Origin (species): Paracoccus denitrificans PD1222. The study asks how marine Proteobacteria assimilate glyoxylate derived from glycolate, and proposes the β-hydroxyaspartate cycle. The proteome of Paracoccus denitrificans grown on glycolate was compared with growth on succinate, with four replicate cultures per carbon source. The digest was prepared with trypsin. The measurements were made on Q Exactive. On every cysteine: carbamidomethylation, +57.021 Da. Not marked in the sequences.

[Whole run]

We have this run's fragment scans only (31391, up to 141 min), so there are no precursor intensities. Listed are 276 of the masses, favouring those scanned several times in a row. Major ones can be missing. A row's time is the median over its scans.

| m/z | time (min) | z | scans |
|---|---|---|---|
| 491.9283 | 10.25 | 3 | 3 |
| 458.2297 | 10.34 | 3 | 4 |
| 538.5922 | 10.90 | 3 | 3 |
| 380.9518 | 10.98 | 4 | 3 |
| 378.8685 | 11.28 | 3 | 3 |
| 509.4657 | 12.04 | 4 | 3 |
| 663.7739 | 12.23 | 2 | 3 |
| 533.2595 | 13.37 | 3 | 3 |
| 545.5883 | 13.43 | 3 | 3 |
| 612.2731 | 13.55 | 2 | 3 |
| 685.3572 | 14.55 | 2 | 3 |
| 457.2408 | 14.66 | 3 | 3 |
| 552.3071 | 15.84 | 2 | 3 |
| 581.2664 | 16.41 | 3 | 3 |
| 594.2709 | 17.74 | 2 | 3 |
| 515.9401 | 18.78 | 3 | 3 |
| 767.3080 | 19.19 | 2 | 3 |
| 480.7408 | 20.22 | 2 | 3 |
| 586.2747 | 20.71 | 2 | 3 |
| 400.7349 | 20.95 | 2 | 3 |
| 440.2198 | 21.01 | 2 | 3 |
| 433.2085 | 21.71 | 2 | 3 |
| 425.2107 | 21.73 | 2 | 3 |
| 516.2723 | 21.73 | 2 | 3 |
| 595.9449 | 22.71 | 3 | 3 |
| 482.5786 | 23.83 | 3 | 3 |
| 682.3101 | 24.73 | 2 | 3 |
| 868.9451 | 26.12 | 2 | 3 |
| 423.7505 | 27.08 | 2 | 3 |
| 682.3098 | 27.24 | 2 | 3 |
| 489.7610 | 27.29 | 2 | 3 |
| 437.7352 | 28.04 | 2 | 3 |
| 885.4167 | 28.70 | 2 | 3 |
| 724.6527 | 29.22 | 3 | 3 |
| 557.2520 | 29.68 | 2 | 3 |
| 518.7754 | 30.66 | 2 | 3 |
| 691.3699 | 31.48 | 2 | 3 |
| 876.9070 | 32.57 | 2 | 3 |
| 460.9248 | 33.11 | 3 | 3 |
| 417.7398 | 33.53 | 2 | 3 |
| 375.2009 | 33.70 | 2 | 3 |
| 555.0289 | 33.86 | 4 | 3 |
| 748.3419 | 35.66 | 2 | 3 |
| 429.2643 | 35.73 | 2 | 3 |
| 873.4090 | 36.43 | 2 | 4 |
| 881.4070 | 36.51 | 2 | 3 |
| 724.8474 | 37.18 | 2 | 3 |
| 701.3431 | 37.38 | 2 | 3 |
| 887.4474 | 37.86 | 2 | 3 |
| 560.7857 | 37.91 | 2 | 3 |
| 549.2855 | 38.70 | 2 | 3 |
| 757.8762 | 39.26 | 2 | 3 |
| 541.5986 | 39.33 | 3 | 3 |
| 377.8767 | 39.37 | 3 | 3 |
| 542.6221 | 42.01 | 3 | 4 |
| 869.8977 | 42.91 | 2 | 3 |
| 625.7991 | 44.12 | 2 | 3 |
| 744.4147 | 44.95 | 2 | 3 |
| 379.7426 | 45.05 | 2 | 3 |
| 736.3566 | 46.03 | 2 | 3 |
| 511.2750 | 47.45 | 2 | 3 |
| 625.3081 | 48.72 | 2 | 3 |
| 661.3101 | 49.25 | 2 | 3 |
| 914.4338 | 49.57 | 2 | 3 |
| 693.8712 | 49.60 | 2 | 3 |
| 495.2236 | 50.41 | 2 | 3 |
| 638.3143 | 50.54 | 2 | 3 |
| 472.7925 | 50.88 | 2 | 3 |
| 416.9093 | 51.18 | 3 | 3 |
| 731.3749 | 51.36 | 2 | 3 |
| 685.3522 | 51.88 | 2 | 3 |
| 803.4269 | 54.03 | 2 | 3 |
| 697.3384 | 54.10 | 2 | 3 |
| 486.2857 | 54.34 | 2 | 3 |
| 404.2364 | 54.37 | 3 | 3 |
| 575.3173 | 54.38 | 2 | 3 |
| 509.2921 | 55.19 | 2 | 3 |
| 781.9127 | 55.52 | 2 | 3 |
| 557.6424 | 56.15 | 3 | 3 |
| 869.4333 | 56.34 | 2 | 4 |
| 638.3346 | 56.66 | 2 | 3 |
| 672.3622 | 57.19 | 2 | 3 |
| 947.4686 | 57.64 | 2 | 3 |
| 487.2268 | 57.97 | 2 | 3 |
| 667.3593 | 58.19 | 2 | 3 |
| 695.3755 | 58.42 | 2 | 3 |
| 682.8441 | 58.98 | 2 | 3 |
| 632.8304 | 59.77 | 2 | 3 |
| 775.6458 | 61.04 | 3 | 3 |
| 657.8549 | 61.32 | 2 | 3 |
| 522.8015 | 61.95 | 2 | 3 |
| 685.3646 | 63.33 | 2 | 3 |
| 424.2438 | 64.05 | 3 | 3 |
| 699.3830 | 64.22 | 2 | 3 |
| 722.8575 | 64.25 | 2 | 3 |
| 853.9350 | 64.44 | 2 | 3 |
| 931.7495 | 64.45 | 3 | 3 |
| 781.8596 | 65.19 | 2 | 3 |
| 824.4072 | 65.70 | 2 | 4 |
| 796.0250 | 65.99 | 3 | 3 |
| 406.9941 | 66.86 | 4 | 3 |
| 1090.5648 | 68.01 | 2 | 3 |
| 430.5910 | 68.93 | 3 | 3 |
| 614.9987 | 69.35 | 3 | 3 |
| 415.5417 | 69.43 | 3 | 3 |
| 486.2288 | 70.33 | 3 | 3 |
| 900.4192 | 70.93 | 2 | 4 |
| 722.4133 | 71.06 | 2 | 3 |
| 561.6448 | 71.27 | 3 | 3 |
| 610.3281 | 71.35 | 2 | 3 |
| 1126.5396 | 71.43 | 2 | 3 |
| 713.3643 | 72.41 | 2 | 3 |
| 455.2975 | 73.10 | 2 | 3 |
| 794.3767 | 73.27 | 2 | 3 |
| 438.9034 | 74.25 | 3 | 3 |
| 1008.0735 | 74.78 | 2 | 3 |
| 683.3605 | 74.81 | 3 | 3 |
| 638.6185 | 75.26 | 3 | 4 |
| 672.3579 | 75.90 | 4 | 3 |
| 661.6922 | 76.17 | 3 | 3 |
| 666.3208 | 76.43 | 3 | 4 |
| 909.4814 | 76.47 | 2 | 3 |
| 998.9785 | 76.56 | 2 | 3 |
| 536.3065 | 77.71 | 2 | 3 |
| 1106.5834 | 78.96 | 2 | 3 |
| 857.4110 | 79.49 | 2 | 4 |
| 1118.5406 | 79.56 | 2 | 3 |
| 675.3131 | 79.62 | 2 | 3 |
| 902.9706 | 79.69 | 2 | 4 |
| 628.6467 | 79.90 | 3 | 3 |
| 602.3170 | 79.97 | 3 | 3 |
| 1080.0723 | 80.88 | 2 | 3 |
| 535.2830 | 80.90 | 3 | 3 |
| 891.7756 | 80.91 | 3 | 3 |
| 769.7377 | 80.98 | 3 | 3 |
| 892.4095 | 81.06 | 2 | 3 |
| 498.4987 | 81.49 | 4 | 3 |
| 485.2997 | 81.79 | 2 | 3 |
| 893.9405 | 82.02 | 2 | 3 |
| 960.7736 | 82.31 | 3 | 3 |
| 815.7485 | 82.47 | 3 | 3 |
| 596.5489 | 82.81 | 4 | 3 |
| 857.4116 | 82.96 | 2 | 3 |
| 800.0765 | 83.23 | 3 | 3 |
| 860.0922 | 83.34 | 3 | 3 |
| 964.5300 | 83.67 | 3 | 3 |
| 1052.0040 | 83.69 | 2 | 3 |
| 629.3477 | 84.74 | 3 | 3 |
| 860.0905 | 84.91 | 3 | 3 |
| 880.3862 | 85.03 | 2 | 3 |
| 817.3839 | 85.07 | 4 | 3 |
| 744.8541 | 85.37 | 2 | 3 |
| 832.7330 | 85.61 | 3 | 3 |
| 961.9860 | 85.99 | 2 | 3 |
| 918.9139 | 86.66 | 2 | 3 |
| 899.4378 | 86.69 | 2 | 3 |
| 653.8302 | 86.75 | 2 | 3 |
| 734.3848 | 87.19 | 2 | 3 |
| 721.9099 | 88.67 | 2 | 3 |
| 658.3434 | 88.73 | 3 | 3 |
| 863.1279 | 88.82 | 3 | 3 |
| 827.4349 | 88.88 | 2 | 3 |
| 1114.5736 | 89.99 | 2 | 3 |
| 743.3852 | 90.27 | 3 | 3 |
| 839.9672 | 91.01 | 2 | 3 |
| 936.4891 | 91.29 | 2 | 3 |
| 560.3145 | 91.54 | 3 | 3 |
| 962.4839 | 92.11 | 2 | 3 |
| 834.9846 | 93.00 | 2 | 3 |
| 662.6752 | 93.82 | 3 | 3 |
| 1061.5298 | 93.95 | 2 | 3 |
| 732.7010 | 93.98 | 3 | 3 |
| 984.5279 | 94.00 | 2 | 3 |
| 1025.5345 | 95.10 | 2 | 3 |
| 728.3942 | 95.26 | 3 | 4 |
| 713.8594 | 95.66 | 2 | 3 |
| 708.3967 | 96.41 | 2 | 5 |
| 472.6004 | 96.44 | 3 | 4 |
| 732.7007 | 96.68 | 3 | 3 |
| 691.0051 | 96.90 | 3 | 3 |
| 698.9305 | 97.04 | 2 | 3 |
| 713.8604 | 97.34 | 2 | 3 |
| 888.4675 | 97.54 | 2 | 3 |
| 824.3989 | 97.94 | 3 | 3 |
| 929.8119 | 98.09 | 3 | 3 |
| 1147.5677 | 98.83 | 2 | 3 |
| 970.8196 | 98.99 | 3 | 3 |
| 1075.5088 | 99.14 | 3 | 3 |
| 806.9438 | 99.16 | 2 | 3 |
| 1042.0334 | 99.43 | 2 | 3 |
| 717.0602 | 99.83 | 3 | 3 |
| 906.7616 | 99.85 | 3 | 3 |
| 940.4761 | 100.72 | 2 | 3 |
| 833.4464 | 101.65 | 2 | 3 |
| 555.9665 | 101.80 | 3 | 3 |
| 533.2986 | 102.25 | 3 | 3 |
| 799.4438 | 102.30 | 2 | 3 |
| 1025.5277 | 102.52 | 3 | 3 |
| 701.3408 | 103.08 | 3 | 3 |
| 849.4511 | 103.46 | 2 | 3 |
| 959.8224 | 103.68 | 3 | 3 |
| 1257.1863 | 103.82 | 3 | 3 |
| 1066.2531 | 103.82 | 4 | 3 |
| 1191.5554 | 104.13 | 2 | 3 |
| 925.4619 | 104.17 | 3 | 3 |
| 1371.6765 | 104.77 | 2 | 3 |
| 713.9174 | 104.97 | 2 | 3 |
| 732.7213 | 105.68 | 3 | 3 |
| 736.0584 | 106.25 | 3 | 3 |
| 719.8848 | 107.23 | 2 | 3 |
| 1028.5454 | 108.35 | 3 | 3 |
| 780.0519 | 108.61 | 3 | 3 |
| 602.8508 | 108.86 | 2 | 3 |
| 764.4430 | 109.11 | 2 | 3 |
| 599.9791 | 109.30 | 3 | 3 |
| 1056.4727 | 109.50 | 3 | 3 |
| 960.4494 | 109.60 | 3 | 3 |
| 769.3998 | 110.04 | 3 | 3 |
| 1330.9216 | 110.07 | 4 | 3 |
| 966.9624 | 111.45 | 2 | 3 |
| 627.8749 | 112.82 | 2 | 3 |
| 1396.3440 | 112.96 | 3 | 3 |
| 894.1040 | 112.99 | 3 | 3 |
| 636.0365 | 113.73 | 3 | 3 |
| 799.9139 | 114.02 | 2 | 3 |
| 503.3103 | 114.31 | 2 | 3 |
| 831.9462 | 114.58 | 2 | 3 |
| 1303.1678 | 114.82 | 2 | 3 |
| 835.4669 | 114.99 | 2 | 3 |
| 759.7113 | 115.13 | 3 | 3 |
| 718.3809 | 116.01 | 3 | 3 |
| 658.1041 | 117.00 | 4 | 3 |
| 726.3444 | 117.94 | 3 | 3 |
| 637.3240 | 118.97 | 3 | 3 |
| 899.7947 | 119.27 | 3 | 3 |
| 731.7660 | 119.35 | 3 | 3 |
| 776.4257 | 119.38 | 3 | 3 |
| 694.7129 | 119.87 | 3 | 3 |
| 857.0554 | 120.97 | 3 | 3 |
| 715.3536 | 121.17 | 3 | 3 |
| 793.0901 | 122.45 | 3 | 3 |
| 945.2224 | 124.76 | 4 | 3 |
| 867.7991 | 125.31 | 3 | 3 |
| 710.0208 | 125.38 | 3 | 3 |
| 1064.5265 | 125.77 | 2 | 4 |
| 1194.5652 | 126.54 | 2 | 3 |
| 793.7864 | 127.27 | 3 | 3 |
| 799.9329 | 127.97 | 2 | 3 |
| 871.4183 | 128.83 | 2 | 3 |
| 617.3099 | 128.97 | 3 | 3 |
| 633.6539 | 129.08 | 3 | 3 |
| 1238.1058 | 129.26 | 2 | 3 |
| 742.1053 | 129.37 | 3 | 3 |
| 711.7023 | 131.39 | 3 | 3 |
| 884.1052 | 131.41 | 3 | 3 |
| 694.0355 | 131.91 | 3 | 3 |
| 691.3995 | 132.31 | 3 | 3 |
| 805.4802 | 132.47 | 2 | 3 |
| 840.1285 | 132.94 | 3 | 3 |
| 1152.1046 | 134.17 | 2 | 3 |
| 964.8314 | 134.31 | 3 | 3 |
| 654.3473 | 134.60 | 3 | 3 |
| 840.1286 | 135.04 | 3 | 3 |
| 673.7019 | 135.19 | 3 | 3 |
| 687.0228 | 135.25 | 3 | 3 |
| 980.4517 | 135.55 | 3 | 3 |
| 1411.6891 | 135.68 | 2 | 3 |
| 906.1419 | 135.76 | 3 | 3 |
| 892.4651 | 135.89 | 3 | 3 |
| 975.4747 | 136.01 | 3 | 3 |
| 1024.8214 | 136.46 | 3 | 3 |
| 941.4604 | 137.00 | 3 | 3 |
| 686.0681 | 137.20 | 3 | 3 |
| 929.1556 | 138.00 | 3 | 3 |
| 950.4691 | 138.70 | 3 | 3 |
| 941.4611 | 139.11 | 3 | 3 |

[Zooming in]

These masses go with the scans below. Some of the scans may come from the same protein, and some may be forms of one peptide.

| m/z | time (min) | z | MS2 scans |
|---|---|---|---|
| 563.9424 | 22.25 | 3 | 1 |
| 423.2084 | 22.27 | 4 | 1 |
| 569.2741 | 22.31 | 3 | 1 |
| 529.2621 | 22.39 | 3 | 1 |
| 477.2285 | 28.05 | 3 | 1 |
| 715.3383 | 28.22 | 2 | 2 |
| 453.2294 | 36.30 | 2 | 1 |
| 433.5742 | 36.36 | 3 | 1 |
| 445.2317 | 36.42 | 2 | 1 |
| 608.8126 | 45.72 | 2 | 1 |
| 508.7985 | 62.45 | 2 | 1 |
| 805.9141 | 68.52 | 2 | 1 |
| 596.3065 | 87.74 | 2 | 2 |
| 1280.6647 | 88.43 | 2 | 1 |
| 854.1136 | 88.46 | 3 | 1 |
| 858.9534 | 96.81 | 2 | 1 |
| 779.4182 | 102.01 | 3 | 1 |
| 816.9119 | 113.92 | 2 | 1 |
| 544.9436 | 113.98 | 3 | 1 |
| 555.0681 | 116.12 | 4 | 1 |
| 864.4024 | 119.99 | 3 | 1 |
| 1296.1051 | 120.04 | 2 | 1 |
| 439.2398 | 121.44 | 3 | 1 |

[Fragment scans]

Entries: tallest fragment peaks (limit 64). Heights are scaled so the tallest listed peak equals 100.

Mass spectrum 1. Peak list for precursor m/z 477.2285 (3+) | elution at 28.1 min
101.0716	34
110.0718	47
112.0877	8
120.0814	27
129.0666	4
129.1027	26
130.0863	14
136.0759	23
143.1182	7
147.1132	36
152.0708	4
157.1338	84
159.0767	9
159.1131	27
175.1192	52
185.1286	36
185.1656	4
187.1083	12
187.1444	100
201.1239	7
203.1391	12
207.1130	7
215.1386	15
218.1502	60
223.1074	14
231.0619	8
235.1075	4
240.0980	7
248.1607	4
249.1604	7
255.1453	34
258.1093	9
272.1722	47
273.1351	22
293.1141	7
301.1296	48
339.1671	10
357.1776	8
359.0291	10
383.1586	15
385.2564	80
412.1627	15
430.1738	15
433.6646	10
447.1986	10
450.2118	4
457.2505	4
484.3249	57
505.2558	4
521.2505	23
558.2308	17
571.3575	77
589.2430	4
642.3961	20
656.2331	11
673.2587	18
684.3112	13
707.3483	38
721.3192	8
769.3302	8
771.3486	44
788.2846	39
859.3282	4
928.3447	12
Candidates, best first: {"HYEQDDASVLPR": 0.99}
From: Dihydroxy-acid dehydratase (ilvD, A1B673)
Peak annotations: {"385.2564": "y3+", "571.3575": "y5+", "484.3249": "y4+", "175.1192": "y1+", "301.1296": "b2+", "110.0718": "immonium H", "272.1722": "y2+", "788.2846": "b6+", "101.0716": "immonium Q", "255.1453": "y2-NH3+", "159.1131": "internal-SV-CO", "136.0759": "immonium Y", "273.1351": "a2+", "642.3961": "y6+", "673.2587": "b5+", "558.2308": "b4+", "412.1627": "b3-H2O+", "430.1738": "b3+", "928.3447": "b8-H2O+", "187.1083": "internal-SV", "656.2331": "b5-NH3+", "258.1093": "internal-EQ", "159.0767": "internal-AS", "231.0619": "internal-DD", "112.0877": "immonium R-NH3", "240.0980": "internal-EQ-H2O", "293.1141": "internal-YE", "859.3282": "b7+"}

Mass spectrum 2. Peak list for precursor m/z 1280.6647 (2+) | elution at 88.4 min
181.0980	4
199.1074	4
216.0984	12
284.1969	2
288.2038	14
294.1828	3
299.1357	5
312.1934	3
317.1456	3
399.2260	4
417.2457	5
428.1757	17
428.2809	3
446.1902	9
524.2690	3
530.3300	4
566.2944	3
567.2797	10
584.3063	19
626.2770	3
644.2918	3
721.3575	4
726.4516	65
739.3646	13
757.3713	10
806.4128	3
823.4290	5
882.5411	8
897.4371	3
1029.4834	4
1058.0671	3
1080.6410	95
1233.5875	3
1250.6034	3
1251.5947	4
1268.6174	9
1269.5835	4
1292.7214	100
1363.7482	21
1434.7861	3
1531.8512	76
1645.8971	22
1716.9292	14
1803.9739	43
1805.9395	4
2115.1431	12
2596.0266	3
Candidates, best first: {"SQTEPTISANPAAPDPTGVPVIEIR": 0.99}
From: Amino acid ABC transporter ATP-binding protein, PAAT family (Pden_3706, A1B8C9)
Peak annotations: {"1292.7214": "y12+", "1080.6410": "y10+", "1531.8512": "y15+", "726.4516": "y6+", "1803.9739": "y18+", "1645.8971": "y16+", "1363.7482": "y13+", "584.3063": "internal-PTISAN", "428.1757": "b4-H2O+", "1716.9292": "y17+", "288.2038": "y2+", "739.3646": "b7-H2O+", "216.0984": "b2+", "2115.1431": "y21+", "567.2797": "internal-PDPTGV", "757.3713": "b7+", "1268.6174": "b13+", "446.1902": "b4+", "882.5411": "y8+", "299.1357": "b3-H2O+", "417.2457": "y3+", "399.2260": "internal-PTIS", "1251.5947": "b13-NH3+", "1029.4834": "b10+", "530.3300": "y4+", "181.0980": "internal-PT-H2O", "199.1074": "internal-PT", "1250.6034": "b13-H2O+", "294.1828": "internal-PTI-H2O", "897.4371": "b9-H2O+", "317.1456": "b3+", "1058.0671": "y21++", "1434.7861": "y14+", "626.2770": "b6-H2O+", "644.2918": "b6+", "312.1934": "internal-PTI"}

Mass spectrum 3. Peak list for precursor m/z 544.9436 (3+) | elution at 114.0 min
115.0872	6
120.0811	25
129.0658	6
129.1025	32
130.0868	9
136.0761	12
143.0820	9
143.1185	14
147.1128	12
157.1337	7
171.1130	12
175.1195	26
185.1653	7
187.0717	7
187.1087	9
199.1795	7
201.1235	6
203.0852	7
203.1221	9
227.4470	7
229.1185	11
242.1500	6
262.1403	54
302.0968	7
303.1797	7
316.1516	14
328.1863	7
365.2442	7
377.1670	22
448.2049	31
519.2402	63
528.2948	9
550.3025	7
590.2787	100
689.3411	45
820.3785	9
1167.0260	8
Candidates, best first: {"VSLDLVDAMVAAADDK": 0.99}
From: Dihydroxy-acid dehydratase (ilvD, A1B673)
Peak annotations: {"590.2787": "y6+", "519.2402": "y5+", "262.1403": "y2+", "689.3411": "y7+", "129.1025": "y1-H2O+", "448.2049": "y4+", "377.1670": "y3+", "316.1516": "internal-SLD", "143.1185": "internal-VA-CO", "147.1128": "y1+", "171.1130": "internal-VA", "229.1185": "internal-LD", "187.1087": "b2+", "820.3785": "y8+", "130.0868": "y1-NH3+", "143.0820": "internal-AA", "328.1863": "internal-DLV", "302.0968": "internal-ADD", "187.0717": "internal-DA", "203.0852": "internal-AM", "242.1500": "internal-VAA", "115.0872": "internal-AA-CO", "201.1235": "internal-SL"}

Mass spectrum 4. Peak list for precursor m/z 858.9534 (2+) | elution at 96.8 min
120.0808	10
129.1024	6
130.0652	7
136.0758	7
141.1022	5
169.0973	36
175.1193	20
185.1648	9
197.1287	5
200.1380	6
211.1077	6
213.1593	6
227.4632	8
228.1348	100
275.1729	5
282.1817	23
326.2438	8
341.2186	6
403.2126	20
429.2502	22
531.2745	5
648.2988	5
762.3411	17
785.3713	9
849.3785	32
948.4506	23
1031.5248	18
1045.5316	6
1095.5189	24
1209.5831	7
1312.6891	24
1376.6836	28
Candidates, best first: {"LNIPAIFVSGGPM(ox)EAGK": 0.99}
From: Dihydroxy-acid dehydratase (ilvD, A1B673)
Peak annotations: {"228.1348": "b2+", "169.0973": "internal-PA", "849.3785": "y9+", "1376.6836": "y14+", "1095.5189": "y11+", "1312.6891": "y14-CH4SO+", "282.1817": "internal-IPA", "948.4506": "y10+", "429.2502": "internal-PAIF", "762.3411": "y8+", "120.0808": "immonium F", "129.1024": "y1-H2O+", "200.1380": "a2+", "341.2186": "b3+", "211.1077": "b2-NH3+", "648.2988": "y6+", "141.1022": "internal-PA-CO", "275.1729": "y3+"}

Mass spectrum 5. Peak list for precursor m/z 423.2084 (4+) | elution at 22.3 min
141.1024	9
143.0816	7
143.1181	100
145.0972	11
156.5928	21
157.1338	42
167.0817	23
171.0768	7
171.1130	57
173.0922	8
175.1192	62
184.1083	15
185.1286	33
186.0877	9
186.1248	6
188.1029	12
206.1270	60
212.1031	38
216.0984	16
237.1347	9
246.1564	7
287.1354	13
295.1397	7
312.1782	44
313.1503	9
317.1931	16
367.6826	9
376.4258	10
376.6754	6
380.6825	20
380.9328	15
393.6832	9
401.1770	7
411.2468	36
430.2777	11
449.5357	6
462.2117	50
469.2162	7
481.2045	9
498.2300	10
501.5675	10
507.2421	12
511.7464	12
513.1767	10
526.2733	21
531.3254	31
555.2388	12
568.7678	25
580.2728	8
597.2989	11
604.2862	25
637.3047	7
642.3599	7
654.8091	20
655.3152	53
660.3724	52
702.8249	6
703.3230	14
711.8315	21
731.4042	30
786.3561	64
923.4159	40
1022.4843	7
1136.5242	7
Candidates, best first: {"VAPNTANVHMEDVHR": 0.99}
From: Dihydroxy-acid dehydratase (ilvD, A1B673)
Peak annotations: {"143.1181": "a2+", "786.3561": "y6+", "175.1192": "y1+", "206.1270": "y3++", "171.1130": "b2+", "655.3152": "y5+", "462.2117": "y7++", "312.1782": "y2+", "923.4159": "y7+", "212.1031": "internal-PN", "411.2468": "y3+", "604.2862": "y10++", "568.7678": "y9++", "526.2733": "y4+", "711.8315": "y12++", "156.5928": "y2++", "380.6825": "y13++++", "654.8091": "y11++", "216.0984": "internal-NT", "380.9328": "y13++++ M+1", "184.1083": "internal-PN-CO", "703.3230": "y12-NH3++", "287.1354": "internal-NTA", "507.2421": "y13+++", "511.7464": "y8++", "188.1029": "internal-NT-CO", "597.2989": "internal-PNTANV", "145.0972": "internal-TA-CO", "513.1767": "internal-HMED", "498.2300": "internal-PNTAN", "237.1347": "internal-VH", "481.2045": "internal-EDVH", "313.1503": "internal-PNT", "186.0877": "internal-AN", "393.6832": "y6++", "173.0922": "internal-TA", "637.3047": "y5-H2O+", "1022.4843": "y8+", "295.1397": "internal-PNT-H2O", "401.1770": "internal-NTAN", "1136.5242": "y9+", "702.8249": "y12-H2O++"}

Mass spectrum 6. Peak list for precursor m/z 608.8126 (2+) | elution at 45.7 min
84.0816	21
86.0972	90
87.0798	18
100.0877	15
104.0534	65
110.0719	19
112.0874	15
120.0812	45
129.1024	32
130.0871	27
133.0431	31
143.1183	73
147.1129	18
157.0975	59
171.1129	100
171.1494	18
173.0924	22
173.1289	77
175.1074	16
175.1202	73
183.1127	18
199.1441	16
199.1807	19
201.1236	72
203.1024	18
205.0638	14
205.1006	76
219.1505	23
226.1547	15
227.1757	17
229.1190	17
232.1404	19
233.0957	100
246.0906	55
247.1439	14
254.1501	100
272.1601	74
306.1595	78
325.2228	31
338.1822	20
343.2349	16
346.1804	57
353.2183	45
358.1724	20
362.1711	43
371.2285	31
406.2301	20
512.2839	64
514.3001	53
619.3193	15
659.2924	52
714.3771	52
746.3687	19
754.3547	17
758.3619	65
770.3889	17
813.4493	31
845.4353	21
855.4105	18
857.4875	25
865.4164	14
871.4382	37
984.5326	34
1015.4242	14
Candidates, best first: {"TMLLVTHDMR": 0.98}
From: Amino acid ABC transporter ATP-binding protein, PAAT family (Pden_3706, A1B8C9)
Peak annotations: {"233.0957": "b2+", "86.0972": "immonium L/I", "306.1595": "y2+", "205.1006": "a2+", "175.1202": "y1+", "104.0534": "immonium M", "758.3619": "y6+", "346.1804": "b3+", "659.2924": "y5+", "871.4382": "y7+", "984.5326": "y8+", "338.1822": "internal-VTH", "110.0719": "immonium H", "112.0874": "immonium R-NH3"}

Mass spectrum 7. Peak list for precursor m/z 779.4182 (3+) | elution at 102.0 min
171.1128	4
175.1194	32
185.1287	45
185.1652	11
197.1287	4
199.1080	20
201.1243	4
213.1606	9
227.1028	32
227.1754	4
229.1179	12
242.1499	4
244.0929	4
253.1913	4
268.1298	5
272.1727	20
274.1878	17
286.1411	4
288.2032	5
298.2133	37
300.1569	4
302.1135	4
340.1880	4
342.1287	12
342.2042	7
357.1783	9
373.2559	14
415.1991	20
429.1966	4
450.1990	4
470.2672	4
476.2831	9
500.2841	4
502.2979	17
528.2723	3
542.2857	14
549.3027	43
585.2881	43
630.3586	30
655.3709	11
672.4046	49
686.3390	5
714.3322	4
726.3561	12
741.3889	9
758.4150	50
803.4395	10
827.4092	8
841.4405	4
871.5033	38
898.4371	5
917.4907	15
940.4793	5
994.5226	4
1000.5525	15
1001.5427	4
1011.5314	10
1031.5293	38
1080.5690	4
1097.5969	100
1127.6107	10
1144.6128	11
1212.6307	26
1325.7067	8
Candidates, best first: {"ALLLDEPTSALDPELQQEVVR": 0.99}
From: Amino acid ABC transporter ATP-binding protein, PAAT family (Pden_3706, A1B8C9)
Peak annotations: {"1097.5969": "y9+", "758.4150": "y6+", "185.1287": "b2+", "549.3027": "y9++", "585.2881": "internal-PTSALD", "871.5033": "y7+", "298.2133": "b3+", "175.1194": "y1+", "227.1028": "internal-EP", "630.3586": "y5+", "1212.6307": "y10+", "199.1080": "internal-PT", "502.2979": "y4+", "274.1878": "y2+", "1000.5525": "y8+", "373.2559": "y3+", "342.1287": "internal-DEP", "655.3709": "b6+", "1011.5314": "b10+", "741.3889": "y6-NH3+", "357.1783": "internal-QEV", "1325.7067": "y11+", "342.2042": "internal-LLD", "268.1298": "internal-PTS-H2O", "300.1569": "internal-ALD", "242.1499": "internal-LQ", "841.4405": "y15++", "340.1880": "internal-PEL", "227.1754": "internal-LL", "171.1128": "internal-PT-CO", "286.1411": "internal-PTS", "1080.5690": "y9-NH3+"}
Probably mixed in: IDWLNNMPVSLTR (2+, m/z 779.91): b2+ 229.1179, b3+ 415.1991, y4+ 476.2831, y6+ 672.4046, y8+ 917.4907, y9+ 1031.5293, y10+ 1144.6128

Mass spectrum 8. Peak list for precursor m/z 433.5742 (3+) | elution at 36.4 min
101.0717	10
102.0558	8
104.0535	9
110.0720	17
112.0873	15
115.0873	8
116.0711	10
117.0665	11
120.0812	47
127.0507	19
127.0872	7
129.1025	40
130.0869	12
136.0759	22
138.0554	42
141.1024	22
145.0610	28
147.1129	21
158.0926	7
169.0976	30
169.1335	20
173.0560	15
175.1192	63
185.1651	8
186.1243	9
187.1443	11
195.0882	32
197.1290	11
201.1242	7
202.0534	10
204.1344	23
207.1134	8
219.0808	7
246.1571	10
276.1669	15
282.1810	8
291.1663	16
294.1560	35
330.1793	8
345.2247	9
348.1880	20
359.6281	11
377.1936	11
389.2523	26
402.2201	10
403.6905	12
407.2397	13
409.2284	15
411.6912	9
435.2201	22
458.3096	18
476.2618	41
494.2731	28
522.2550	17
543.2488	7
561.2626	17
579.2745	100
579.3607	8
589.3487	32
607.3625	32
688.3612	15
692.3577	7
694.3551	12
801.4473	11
Candidates, best first: {"GHVISLIGSSGSGK": 0.99}
From: Amino acid ABC transporter ATP-binding protein, PAAT family (Pden_3706, A1B8C9)
Peak annotations: {"579.2745": "y7+", "476.2618": "b10++", "129.1025": "y1-H2O+", "294.1560": "b3+", "607.3625": "b6+", "195.0882": "b2+", "589.3487": "b6-H2O+", "494.2731": "b5+", "145.0610": "internal-GS", "204.1344": "y2+", "435.2201": "y5+", "147.1129": "y1+", "348.1880": "y4+", "127.0507": "internal-GS-H2O", "522.2550": "y6+", "110.0720": "immonium H", "561.2626": "y7-H2O+", "291.1663": "y3+", "407.2397": "b4+", "130.0869": "y1-NH3+", "117.0665": "internal-GS-CO", "186.1243": "y2-H2O+", "330.1793": "y4-H2O+", "579.3607": "a6+", "692.3577": "y8+", "201.1242": "internal-IS"}

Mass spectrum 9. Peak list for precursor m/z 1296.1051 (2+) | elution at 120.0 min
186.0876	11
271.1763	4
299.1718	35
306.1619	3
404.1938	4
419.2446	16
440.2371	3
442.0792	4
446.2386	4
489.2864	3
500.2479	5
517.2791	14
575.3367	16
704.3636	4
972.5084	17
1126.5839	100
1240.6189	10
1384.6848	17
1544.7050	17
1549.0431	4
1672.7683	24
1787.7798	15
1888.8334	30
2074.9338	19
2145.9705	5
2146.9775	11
Candidates, best first: {"NALFAWTDGACSGNPGPGGWGVLMR": 0.99}
From: Ribonuclease H (rnhA, A1B840)
Peak annotations: {"1126.5839": "y11+", "299.1718": "b3+", "1888.8334": "y19+", "1672.7683": "y17+", "2074.9338": "y20+", "972.5084": "y9+", "1384.6848": "y14+", "1544.7050": "y15+", "575.3367": "y5+", "419.2446": "y3+", "1787.7798": "y18+", "517.2791": "b5+", "2146.9775": "y21+ M+1", "186.0876": "b2+", "1240.6189": "y12+", "500.2479": "b5-NH3+", "2145.9705": "y21+", "271.1763": "a3+", "446.2386": "b4+", "306.1619": "y2+", "489.2864": "a5+"}

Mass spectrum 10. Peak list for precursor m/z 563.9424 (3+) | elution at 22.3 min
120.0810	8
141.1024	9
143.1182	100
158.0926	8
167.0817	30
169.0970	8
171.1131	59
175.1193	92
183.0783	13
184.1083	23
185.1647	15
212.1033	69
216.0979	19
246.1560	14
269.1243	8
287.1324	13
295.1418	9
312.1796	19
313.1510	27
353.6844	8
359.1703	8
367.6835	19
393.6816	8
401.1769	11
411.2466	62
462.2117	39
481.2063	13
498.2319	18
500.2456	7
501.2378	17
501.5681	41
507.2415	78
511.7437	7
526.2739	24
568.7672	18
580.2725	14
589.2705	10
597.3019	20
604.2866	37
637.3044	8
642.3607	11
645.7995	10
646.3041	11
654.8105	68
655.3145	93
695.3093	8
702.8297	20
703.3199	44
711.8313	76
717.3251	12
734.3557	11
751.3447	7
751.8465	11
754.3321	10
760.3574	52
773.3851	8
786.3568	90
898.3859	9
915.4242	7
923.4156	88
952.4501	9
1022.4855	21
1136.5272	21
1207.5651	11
Same neutral mass as scan 5, at another charge and at about the same time. Shared peaks include scan 5's y8+, y8++, y9+, y9++, y10++, y11++, y12++ and y13+++.
Candidates, best first: {"VAPNTANVHMEDVHR": 0.99}
From: Dihydroxy-acid dehydratase (ilvD, A1B673)
Peak annotations: {"143.1182": "a2+", "655.3145": "y5+", "175.1193": "y1+", "786.3568": "y6+", "923.4156": "y7+", "507.2415": "y13+++", "711.8313": "y12++", "212.1033": "internal-PN", "654.8105": "y11++", "411.2466": "y3+", "171.1131": "b2+", "760.3574": "y13++", "703.3199": "y12-NH3++", "462.2117": "y7++", "604.2866": "y10++", "313.1510": "internal-PNT", "526.2739": "y4+", "184.1083": "internal-PN-CO", "1136.5272": "y9+", "1022.4855": "y8+", "702.8297": "y12-H2O++", "597.3019": "internal-PNTANV", "312.1796": "y2+", "216.0979": "internal-NT", "568.7672": "y9++", "498.2319": "internal-PNTAN", "481.2063": "internal-EDVH", "401.1769": "internal-NTAN", "1207.5651": "y10+", "646.3041": "y11-H2O++ M+1", "751.8465": "y13-NH3++", "645.7995": "y11-H2O++", "141.1024": "internal-AP-CO", "295.1418": "internal-PNT-H2O", "169.0970": "internal-AP", "637.3044": "y5-H2O+", "393.6816": "y6++", "158.0926": "y1-NH3+", "511.7437": "y8++"}

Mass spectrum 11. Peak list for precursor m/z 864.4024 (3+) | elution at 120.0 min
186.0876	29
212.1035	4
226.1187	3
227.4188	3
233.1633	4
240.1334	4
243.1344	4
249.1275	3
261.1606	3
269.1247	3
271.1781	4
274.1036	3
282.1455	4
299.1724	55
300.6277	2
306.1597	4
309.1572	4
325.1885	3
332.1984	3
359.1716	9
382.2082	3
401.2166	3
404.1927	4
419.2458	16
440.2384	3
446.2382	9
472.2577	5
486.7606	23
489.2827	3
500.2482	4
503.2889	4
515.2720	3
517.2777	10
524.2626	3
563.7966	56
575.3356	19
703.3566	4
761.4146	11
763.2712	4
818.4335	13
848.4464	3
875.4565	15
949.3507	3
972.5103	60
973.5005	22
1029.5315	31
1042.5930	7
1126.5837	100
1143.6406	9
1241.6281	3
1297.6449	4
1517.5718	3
The same neutral mass as scan 9, at another charge and at about the same time. The peaks in common include that scan's b3+, b4+, b5+, y2+, y3+, y5+, y9+ and y11+.
Candidates, best first: {"NALFAWTDGACSGNPGPGGWGVLMR": 0.99}
From: Ribonuclease H (rnhA, A1B840)
Peak annotations: {"1126.5837": "y11+", "972.5103": "y9+", "563.7966": "y11++", "299.1724": "b3+", "1029.5315": "y10+", "186.0876": "b2+", "486.7606": "y9++", "575.3356": "y5+", "419.2458": "y3+", "875.4565": "y8+", "818.4335": "y7+", "761.4146": "y6+", "517.2777": "b5+", "359.1716": "internal-AWT", "446.2382": "b4+", "212.1035": "internal-NP", "1297.6449": "y13+", "233.1633": "internal-LF-CO", "306.1597": "y2+", "282.1455": "b3-NH3+", "703.3566": "b6+", "500.2482": "b5-NH3+", "309.1572": "internal-PGPG", "271.1781": "a3+", "261.1606": "internal-LF", "269.1247": "internal-GNP", "515.2720": "y10++", "274.1036": "internal-TDG", "489.2827": "a5+", "332.1984": "internal-ALF"}

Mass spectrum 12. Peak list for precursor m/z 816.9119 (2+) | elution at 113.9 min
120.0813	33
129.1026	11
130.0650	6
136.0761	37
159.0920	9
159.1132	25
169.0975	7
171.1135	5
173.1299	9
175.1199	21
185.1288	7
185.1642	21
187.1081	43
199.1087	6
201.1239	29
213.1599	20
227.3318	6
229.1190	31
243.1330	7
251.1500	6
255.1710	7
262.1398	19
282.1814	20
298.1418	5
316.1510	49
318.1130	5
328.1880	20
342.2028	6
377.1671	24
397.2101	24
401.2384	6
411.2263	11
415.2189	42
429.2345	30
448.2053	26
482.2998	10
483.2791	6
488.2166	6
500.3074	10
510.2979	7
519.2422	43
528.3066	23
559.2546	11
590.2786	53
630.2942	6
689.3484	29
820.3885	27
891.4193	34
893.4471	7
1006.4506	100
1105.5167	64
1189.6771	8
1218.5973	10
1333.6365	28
Same neutral mass as scan 3, in a different charge state and at about the same time. Recurring here: scan 3's b2+, y2+, y3+, y4+, y5+, y6+, y7+ and y8+.
Candidates, best first: {"VSLDLVDAMVAAADDK": 0.99}
From: Dihydroxy-acid dehydratase (ilvD, A1B673)
Peak annotations: {"1006.4506": "y10+", "1105.5167": "y11+", "590.2786": "y6+", "316.1510": "internal-SLD", "187.1081": "b2+", "519.2422": "y5+", "415.2189": "b4+", "891.4193": "y9+", "229.1190": "internal-LD", "429.2345": "internal-SLDL", "201.1239": "internal-SL", "689.3484": "y7+", "1333.6365": "y13+", "820.3885": "y8+", "448.2053": "y4+", "159.1132": "a2+", "397.2101": "b4-H2O+", "377.1671": "y3+", "528.3066": "b5+", "185.1642": "internal-LV-CO", "213.1599": "internal-LV", "282.1814": "b3-H2O+", "328.1880": "internal-DLV", "262.1398": "y2+", "129.1026": "y1-H2O+", "1218.5973": "y12+", "500.3074": "a5+", "173.1299": "internal-SL-CO", "169.0975": "b2-H2O+", "510.2979": "b5-H2O+", "342.2028": "internal-LDL", "318.1130": "internal-DAM", "171.1135": "internal-VA", "298.1418": "internal-SLD-H2O"}

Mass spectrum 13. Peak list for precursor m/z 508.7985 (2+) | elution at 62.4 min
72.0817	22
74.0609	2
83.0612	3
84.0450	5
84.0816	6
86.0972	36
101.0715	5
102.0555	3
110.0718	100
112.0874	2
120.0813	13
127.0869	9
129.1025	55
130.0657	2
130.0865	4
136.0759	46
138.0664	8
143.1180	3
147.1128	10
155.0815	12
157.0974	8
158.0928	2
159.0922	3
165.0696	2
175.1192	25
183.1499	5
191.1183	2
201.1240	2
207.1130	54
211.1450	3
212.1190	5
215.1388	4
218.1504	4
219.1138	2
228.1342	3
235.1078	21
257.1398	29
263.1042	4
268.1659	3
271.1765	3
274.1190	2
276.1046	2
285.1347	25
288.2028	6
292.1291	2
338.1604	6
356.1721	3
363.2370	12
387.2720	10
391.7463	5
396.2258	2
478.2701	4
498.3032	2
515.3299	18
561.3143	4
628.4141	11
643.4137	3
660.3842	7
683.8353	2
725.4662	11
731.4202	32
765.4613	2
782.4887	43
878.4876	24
Candidates, best first: {"AYGPLQVIR": 0.99}
From: Amino acid ABC transporter ATP-binding protein, PAAT family (Pden_3706, A1B8C9)
Peak annotations: {"207.1130": "a2+", "136.0759": "immonium Y", "782.4887": "y7+", "86.0972": "immonium L/I", "175.1192": "y1+", "72.0817": "immonium V", "235.1078": "b2+", "515.3299": "y4+", "155.0815": "internal-GP", "363.2370": "y6++", "725.4662": "y6+", "628.4141": "y5+", "387.2720": "y3+", "127.0869": "internal-GP-CO", "288.2028": "y2+", "183.1499": "internal-PL-CO", "101.0715": "immonium Q", "391.7463": "y7++", "84.0450": "immonium Q-NH3", "211.1450": "internal-PL", "228.1342": "internal-QV", "271.1765": "y2-NH3+", "268.1659": "internal-GPL", "396.2258": "internal-GPLQ", "274.1190": "b3-H2O+", "292.1291": "b3+", "112.0874": "immonium R-NH3", "765.4613": "y7-NH3+", "158.0928": "y1-NH3+", "498.3032": "y4-NH3+"}

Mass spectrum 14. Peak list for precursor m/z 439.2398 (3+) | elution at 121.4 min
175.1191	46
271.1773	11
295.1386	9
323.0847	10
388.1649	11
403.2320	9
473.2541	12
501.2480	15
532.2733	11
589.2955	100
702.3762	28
Candidates, best first: {"AGGIMAILGELDR": 0.99}
From: Dihydroxy-acid dehydratase (ilvD, A1B673)
Peak annotations: {"589.2955": "y5+", "175.1191": "y1+", "702.3762": "y6+", "501.2480": "b6+", "473.2541": "a6+", "532.2733": "y4+", "403.2320": "y3+"}

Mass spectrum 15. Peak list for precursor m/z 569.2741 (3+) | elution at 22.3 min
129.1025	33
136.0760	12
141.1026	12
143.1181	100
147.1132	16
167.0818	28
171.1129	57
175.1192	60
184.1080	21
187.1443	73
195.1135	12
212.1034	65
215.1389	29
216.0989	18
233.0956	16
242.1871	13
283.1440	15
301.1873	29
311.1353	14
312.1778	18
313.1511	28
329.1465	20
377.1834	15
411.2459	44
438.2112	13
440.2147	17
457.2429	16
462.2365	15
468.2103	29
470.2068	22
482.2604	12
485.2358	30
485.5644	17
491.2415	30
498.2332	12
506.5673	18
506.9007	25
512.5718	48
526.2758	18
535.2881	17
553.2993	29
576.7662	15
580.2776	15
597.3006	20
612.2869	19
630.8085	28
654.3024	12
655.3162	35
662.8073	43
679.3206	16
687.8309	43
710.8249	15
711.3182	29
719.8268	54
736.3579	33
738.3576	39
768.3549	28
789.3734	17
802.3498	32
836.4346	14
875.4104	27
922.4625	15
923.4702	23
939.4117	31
Against scan 10, this peptide measures about 16.00 Da heavier. Shared peaks include scan 10's b2+, y1+, y2+, y3+, y4+ and y5+. Shifted by that mass, divided by the ion's charge: scan 10's y6+ to 802.3498, y7+ to 939.4117, y7++ to 470.2068, y9++ to 576.7662, y10++ to 612.2869.
Candidates, best first: {"VAPNTANVHM(ox)EDVHR": 0.99}
From: Dihydroxy-acid dehydratase (ilvD, A1B673)
Peak annotations: {"143.1181": "a2+", "175.1192": "y1+", "171.1129": "b2+", "719.8268": "y12++", "512.5718": "y13+++", "411.2459": "y3+", "687.8309": "y12-CH4SO++", "662.8073": "y11++", "738.3576": "y6-CH4SO+", "655.3162": "y5+", "736.3579": "y13-CH4SO++", "802.3498": "y6+", "939.4117": "y7+", "711.3182": "y12-NH3++", "768.3549": "y13++", "630.8085": "y11-CH4SO++", "313.1511": "internal-PNT", "875.4104": "y7-CH4SO+", "470.2068": "y7++", "597.3006": "internal-PNTANV", "612.2869": "y10++", "526.2758": "y4+", "312.1778": "y2+", "710.8249": "y12-H2O++", "576.7662": "y9++", "438.2112": "y7-CH4SO++", "498.2332": "internal-PNTAN"}

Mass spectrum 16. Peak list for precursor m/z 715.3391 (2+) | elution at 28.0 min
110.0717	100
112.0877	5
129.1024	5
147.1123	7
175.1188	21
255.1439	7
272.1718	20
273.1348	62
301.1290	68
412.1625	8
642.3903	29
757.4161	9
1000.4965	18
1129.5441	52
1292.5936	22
Same neutral mass as scan 1, at another charge and at about the same time. Shared peaks include scan 1's b2+, y1+, y2+ and y6+.
Candidates, best first: {"HYEQDDASVLPR": 0.99}
From: Dihydroxy-acid dehydratase (ilvD, A1B673)
Peak annotations: {"110.0717": "immonium H", "301.1290": "b2+", "273.1348": "a2+", "1129.5441": "y10+", "642.3903": "y6+", "1292.5936": "y11+", "175.1188": "y1+", "272.1718": "y2+", "1000.4965": "y9+", "757.4161": "y7+", "412.1625": "b3-H2O+", "255.1439": "y2-NH3+", "112.0877": "immonium R-NH3"}

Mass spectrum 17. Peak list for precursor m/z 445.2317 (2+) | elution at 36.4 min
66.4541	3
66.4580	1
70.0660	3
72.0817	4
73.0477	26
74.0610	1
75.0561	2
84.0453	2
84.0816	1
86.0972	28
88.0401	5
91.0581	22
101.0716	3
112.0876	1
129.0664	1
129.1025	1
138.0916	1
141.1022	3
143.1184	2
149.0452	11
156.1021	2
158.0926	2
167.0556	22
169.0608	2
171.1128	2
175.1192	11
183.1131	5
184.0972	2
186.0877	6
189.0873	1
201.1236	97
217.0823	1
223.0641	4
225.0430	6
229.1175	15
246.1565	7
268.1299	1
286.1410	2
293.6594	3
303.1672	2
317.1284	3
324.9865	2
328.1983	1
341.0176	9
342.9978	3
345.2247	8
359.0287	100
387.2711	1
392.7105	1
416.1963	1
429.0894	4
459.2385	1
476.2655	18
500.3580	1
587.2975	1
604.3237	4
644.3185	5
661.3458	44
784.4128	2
Candidates, best first: {"DLGQMVAR": 0.99}
From: Dihydroxy-acid dehydratase (ilvD, A1B673)
Peak annotations: {"201.1236": "a2+", "661.3458": "y6+", "86.0972": "immonium L/I", "476.2655": "y4+", "229.1175": "b2+", "175.1192": "y1+", "345.2247": "y3+", "246.1565": "y2+", "186.0877": "internal-GQ", "88.0401": "a1+", "604.3237": "y5+", "72.0817": "immonium V", "101.0716": "immonium Q", "317.1284": "internal-GQM", "143.1184": "internal-LG-CO", "171.1128": "internal-LG", "84.0453": "immonium Q-NH3", "286.1410": "b3+", "158.0926": "y1-NH3+", "587.2975": "y5-NH3+", "416.1963": "internal-GQMV", "112.0876": "immonium R-NH3", "268.1299": "b3-H2O+", "328.1983": "y3-NH3+", "459.2385": "y4-NH3+"}

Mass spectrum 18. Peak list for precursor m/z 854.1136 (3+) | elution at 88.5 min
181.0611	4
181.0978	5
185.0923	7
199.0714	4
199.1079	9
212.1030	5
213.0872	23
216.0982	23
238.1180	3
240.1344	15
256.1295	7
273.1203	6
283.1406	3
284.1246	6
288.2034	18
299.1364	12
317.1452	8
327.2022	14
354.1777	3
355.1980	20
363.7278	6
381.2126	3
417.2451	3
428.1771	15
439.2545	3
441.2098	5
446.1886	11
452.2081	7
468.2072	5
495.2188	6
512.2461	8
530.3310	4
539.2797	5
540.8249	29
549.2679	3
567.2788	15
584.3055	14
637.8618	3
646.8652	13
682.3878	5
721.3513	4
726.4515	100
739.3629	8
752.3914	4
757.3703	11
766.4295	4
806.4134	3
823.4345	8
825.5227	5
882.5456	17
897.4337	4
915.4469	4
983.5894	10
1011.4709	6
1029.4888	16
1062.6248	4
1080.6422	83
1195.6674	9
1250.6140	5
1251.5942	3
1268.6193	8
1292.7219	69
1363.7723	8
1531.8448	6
The same neutral mass as scan 2, in a different charge state and at about the same time. The peaks in common include scan 2's y3+, y4+, y6+, y8+, y10+, y12+, y13+ and y15+.
Candidates, best first: {"SQTEPTISANPAAPDPTGVPVIEIR": 0.99}
From: Amino acid ABC transporter ATP-binding protein, PAAT family (Pden_3706, A1B8C9)
Peak annotations: {"726.4515": "y6+", "1080.6422": "y10+", "1292.7219": "y12+", "540.8249": "y10++", "216.0982": "b2+", "213.0872": "internal-PD", "355.1980": "internal-PTGV", "288.2034": "y2+", "882.5456": "y8+", "1029.4888": "b10+", "428.1771": "b4-H2O+", "567.2788": "internal-PDPTGV", "240.1344": "internal-PAA", "584.3055": "internal-PTISAN", "646.8652": "y12++", "299.1364": "b3-H2O+", "446.1886": "b4+", "757.3703": "b7+", "983.5894": "y9+", "1195.6674": "y11+", "199.1079": "internal-PT", "739.3629": "b7-H2O+", "1363.7723": "y13+", "317.1452": "b3+", "1268.6193": "b13+", "185.0923": "internal-PD-CO", "256.1295": "internal-PTG", "1011.4709": "b10-H2O+", "1531.8448": "y15+", "363.7278": "y6++", "284.1246": "internal-APD", "273.1203": "internal-SAN", "468.2072": "internal-PDPTG", "1250.6140": "b13-H2O+", "682.3878": "y13++", "181.0978": "internal-PT-H2O", "825.5227": "y7+", "212.1030": "internal-NP", "530.3310": "y4+", "766.4295": "y15++", "897.4337": "b9-H2O+", "199.0714": "b2-NH3+", "915.4469": "b9+", "1062.6248": "y10-H2O+", "354.1777": "internal-ANPA", "283.1406": "internal-ANP", "1251.5942": "b13-NH3+", "417.2451": "y3+", "238.1180": "internal-PTG-H2O", "637.8618": "y12-H2O++", "549.2679": "internal-PAAPDP", "439.2545": "internal-PVIE"}

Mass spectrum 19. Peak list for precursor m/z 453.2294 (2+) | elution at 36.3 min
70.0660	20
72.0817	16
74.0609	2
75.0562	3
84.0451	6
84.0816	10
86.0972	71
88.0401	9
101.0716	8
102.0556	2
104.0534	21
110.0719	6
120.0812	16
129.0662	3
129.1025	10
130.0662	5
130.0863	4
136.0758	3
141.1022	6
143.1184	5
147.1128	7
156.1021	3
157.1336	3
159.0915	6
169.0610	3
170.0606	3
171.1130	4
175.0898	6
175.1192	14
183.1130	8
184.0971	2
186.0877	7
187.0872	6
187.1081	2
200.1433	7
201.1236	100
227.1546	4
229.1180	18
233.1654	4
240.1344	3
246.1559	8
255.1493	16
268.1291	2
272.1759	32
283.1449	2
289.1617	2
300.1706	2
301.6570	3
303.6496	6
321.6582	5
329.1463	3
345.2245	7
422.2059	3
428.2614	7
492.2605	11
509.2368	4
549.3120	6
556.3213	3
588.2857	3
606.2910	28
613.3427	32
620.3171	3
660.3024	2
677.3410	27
Compared with scan 17, the neutral mass is about 16.00 Da heavier. Shared peaks include that scan's b2+, y1+, y2+ and y3+. Moved by the same mass: that scan's y4+ to 492.2605, y5+ to 620.3171, y6+ to 677.3410.
Candidates, best first: {"DLGQM(ox)VAR": 0.99}
From: Dihydroxy-acid dehydratase (ilvD, A1B673)
Peak annotations: {"201.1236": "a2+", "86.0972": "immonium L/I", "613.3427": "y6-CH4SO+", "677.3410": "y6+", "104.0534": "immonium M", "229.1180": "b2+", "72.0817": "immonium V", "175.1192": "y1+", "492.2605": "y4+", "88.0401": "a1+", "246.1559": "y2+", "101.0716": "immonium Q", "428.2614": "y4-CH4SO+", "345.2245": "y3+", "186.0877": "internal-GQ", "84.0451": "immonium Q-NH3", "143.1184": "internal-LG-CO", "171.1130": "internal-LG", "620.3171": "y5+", "556.3213": "y5-CH4SO+", "268.1291": "b3-H2O+", "660.3024": "b6+"}

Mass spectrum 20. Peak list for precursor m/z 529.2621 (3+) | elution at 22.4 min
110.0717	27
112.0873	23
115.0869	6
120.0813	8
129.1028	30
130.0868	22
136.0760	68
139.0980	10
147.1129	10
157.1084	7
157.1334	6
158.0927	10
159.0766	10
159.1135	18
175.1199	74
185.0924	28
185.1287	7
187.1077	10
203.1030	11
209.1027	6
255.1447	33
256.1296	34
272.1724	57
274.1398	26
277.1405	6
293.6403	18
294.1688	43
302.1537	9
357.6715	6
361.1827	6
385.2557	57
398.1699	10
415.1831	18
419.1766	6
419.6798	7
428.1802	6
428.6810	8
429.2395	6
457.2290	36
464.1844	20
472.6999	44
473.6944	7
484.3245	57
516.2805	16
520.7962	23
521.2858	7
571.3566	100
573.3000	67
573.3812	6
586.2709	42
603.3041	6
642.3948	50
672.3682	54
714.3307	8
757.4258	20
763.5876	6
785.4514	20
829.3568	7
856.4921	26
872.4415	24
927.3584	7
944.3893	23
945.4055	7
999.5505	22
Compared with scan 1, the neutral mass is about 156.10 Da heavier. Shared peaks include that scan's y1+, y2+, y3+, y4+, y5+ and y6+. Moved by the same mass: that scan's b2+ to 457.2290 (b3+ here), b3+ to 586.2709 (b4+ here), b4+ to 714.3307 (b5+ here), b5+ to 829.3568 (b6+ here), b6+ to 944.3893 (b7+ here).
Candidates, best first: {"RHYEQDDASVLPR": 0.99}
From: Dihydroxy-acid dehydratase (ilvD, A1B673)
Peak annotations: {"571.3566": "y5+", "175.1199": "y1+", "136.0760": "immonium Y", "484.3245": "y4+", "272.1724": "y2+", "385.2557": "y3+", "642.3948": "y6+", "472.6999": "b7++", "294.1688": "b2+", "586.2709": "b4+", "457.2290": "b3+", "255.1447": "y2-NH3+", "110.0717": "immonium H", "872.4415": "y8+", "112.0873": "immonium R-NH3", "944.3893": "b7+", "464.1844": "b7-NH3++", "757.4258": "y7+", "159.1135": "internal-SV-CO", "415.1831": "b6++", "293.6403": "b4++", "158.0927": "y1-NH3+", "187.1077": "internal-SV", "159.0766": "internal-AS", "714.3307": "b5+", "927.3584": "b7-NH3+", "157.1084": "y1-H2O+", "829.3568": "b6+", "429.2395": "a3+", "357.6715": "b5++", "277.1405": "b2-NH3+"}
Probably mixed in: TTALVGPSGAGK (2+, m/z 529.80): y1+ 147.1129, b2+ 203.1030, b3+ 274.1398, y6+ 516.2805, y7+ 573.3000, y8+ 672.3682, y9+ 785.4514, y10+ 856.4921

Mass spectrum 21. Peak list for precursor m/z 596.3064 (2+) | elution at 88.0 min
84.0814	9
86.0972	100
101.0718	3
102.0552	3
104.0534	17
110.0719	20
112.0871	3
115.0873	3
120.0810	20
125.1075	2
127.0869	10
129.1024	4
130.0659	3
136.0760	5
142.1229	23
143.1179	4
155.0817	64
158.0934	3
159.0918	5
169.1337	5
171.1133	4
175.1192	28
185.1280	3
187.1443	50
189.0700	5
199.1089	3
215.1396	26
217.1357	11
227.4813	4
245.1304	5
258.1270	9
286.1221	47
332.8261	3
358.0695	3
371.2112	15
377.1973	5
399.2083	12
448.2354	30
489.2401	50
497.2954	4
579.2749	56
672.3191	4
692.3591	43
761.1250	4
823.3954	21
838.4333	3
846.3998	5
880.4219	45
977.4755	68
Candidates, best first: {"ITPGMLMAAMR": 0.99}
From: Dihydroxy-acid dehydratase (ilvD, A1B673)
Peak annotations: {"86.0972": "immonium L/I", "977.4755": "y9+", "155.0817": "internal-PG", "579.2749": "y5+", "489.2401": "y9++", "187.1443": "a2+", "286.1221": "internal-PGM", "880.4219": "y8+", "692.3591": "y6+", "448.2354": "y4+", "175.1192": "y1+", "215.1396": "b2+", "823.3954": "y7+", "104.0534": "immonium M", "399.2083": "internal-PGML", "217.1357": "internal-ML-CO", "127.0869": "internal-PG-CO", "245.1304": "internal-ML", "377.1973": "y3+", "189.0700": "internal-GM", "171.1133": "internal-TP-CO", "199.1089": "internal-TP", "158.0934": "y1-NH3+", "112.0871": "immonium R-NH3"}

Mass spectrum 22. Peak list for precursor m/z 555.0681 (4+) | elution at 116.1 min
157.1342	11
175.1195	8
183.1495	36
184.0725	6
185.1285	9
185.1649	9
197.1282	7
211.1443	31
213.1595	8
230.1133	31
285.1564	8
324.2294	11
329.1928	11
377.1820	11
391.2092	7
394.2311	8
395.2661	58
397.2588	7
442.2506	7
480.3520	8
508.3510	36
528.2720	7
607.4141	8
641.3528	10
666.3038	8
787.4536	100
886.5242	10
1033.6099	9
Candidates, best first: {"PIIAIVNSFTQFVPGHVHLK": 0.90}
From: Dihydroxy-acid dehydratase (ilvD, A1B673)
Peak annotations: {"787.4536": "y7+", "395.2661": "b4+", "183.1495": "a2+", "508.3510": "b5+", "211.1443": "b2+", "230.1133": "internal-TQ", "157.1342": "internal-IA-CO", "324.2294": "b3+", "377.1820": "internal-FTQ", "886.5242": "y8+", "641.3528": "internal-PGHVHL", "1033.6099": "y9+", "185.1285": "internal-IA", "185.1649": "internal-IV-CO", "213.1595": "internal-IV", "394.2311": "y7++", "480.3520": "a5+", "607.4141": "b6+", "197.1282": "internal-VP", "528.2720": "internal-PGHVH", "391.2092": "internal-VPGH", "397.2588": "y3+"}

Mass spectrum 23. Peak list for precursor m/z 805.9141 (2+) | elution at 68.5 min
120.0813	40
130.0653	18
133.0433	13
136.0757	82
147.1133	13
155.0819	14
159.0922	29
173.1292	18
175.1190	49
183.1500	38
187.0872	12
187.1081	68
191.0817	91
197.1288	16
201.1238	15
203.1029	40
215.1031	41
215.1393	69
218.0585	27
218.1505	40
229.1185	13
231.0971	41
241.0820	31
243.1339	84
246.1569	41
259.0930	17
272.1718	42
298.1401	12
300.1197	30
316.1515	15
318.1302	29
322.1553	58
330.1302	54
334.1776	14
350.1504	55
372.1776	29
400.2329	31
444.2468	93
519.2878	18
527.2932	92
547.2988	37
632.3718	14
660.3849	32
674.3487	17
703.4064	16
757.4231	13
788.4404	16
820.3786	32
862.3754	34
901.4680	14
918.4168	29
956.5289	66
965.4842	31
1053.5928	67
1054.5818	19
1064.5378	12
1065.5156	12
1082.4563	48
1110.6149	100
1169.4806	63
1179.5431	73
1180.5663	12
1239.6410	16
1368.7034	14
Candidates, best first: {"IEEEGPPAQLFGAPR": 0.99}
From: Amino acid ABC transporter ATP-binding protein, PAAT family (Pden_3706, A1B8C9)
Peak annotations: {"1110.6149": "y11+", "527.2932": "y10++", "243.1339": "b2+", "215.1393": "a2+", "1053.5928": "y10+", "956.5289": "y9+", "175.1190": "y1+", "272.1718": "y2+", "120.0813": "immonium F", "547.2988": "y5+", "660.3849": "y6+", "400.2329": "y4+", "372.1776": "b3+", "1239.6410": "y12+", "788.4404": "y7+", "1368.7034": "y13+", "1064.5378": "b10+"}
Probably mixed in: DVDLSGYGWEEDAR (2+, m/z 806.35): b2+ 215.1031, y2+ 246.1569, b3+ 330.1302, y7+ 862.3754, y9+ 1082.4563, y10+ 1169.4806

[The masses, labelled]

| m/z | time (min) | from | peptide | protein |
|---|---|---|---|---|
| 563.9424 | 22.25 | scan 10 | VAPNTANVHMEDVHR | ilvD |
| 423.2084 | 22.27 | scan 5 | VAPNTANVHMEDVHR | ilvD |
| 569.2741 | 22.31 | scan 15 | VAPNTANVHM(ox)EDVHR | ilvD |
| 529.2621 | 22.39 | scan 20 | RHYEQDDASVLPR | ilvD |
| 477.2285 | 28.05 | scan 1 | HYEQDDASVLPR | ilvD |
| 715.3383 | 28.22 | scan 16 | HYEQDDASVLPR | ilvD |
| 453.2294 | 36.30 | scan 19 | DLGQM(ox)VAR | ilvD |
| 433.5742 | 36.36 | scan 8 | GHVISLIGSSGSGK | Amino acid ABC transporter ATP-binding protein, PAAT family (A1B8C9) |
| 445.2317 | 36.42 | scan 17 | DLGQMVAR | ilvD |
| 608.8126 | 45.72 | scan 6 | TMLLVTHDMR | Amino acid ABC transporter ATP-binding protein, PAAT family (A1B8C9) |
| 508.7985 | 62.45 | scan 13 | AYGPLQVIR | Amino acid ABC transporter ATP-binding protein, PAAT family (A1B8C9) |
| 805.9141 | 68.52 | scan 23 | IEEEGPPAQLFGAPR | Amino acid ABC transporter ATP-binding protein, PAAT family (A1B8C9) |
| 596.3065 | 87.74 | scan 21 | ITPGMLMAAMR | ilvD |
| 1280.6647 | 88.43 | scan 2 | SQTEPTISANPAAPDPTGVPVIEIR | Amino acid ABC transporter ATP-binding protein, PAAT family (A1B8C9) |
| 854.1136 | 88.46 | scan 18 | SQTEPTISANPAAPDPTGVPVIEIR | Amino acid ABC transporter ATP-binding protein, PAAT family (A1B8C9) |
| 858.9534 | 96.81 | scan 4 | LNIPAIFVSGGPM(ox)EAGK | ilvD |
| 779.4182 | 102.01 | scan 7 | ALLLDEPTSALDPELQQEVVR | Amino acid ABC transporter ATP-binding protein, PAAT family (A1B8C9) |
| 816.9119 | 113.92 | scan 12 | VSLDLVDAMVAAADDK | ilvD |
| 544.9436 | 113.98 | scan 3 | VSLDLVDAMVAAADDK | ilvD |
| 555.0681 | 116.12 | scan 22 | PIIAIVNSFTQFVPGHVHLK | ilvD |
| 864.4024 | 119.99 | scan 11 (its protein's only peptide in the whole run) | NALFAWTDGACSGNPGPGGWGVLMR | rnhA (rests on one peptide) |
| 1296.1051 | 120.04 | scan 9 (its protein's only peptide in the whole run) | NALFAWTDGACSGNPGPGGWGVLMR | rnhA (rests on one peptide) |
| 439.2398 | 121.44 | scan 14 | AGGIMAILGELDR | ilvD |

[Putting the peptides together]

- Scans 1, 3, 4, 5, 10, 12, 14, 15, 16, 17, 19, 20, 21 and 22: 9 peptides of Dihydroxy-acid dehydratase (ilvD, A1B673). These scans cover residues 35-62, 125-152, 161-176, 246-258 and 315-342 of its 612 residues.
- Scans 2, 6, 7, 8, 13, 18 and 23: 6 peptides of Amino acid ABC transporter ATP-binding protein, PAAT family (Pden_3706, A1B8C9). These scans cover residues 2-26, 31-39, 48-61, 188-208, 219-228 and 245-259 of its 273 residues.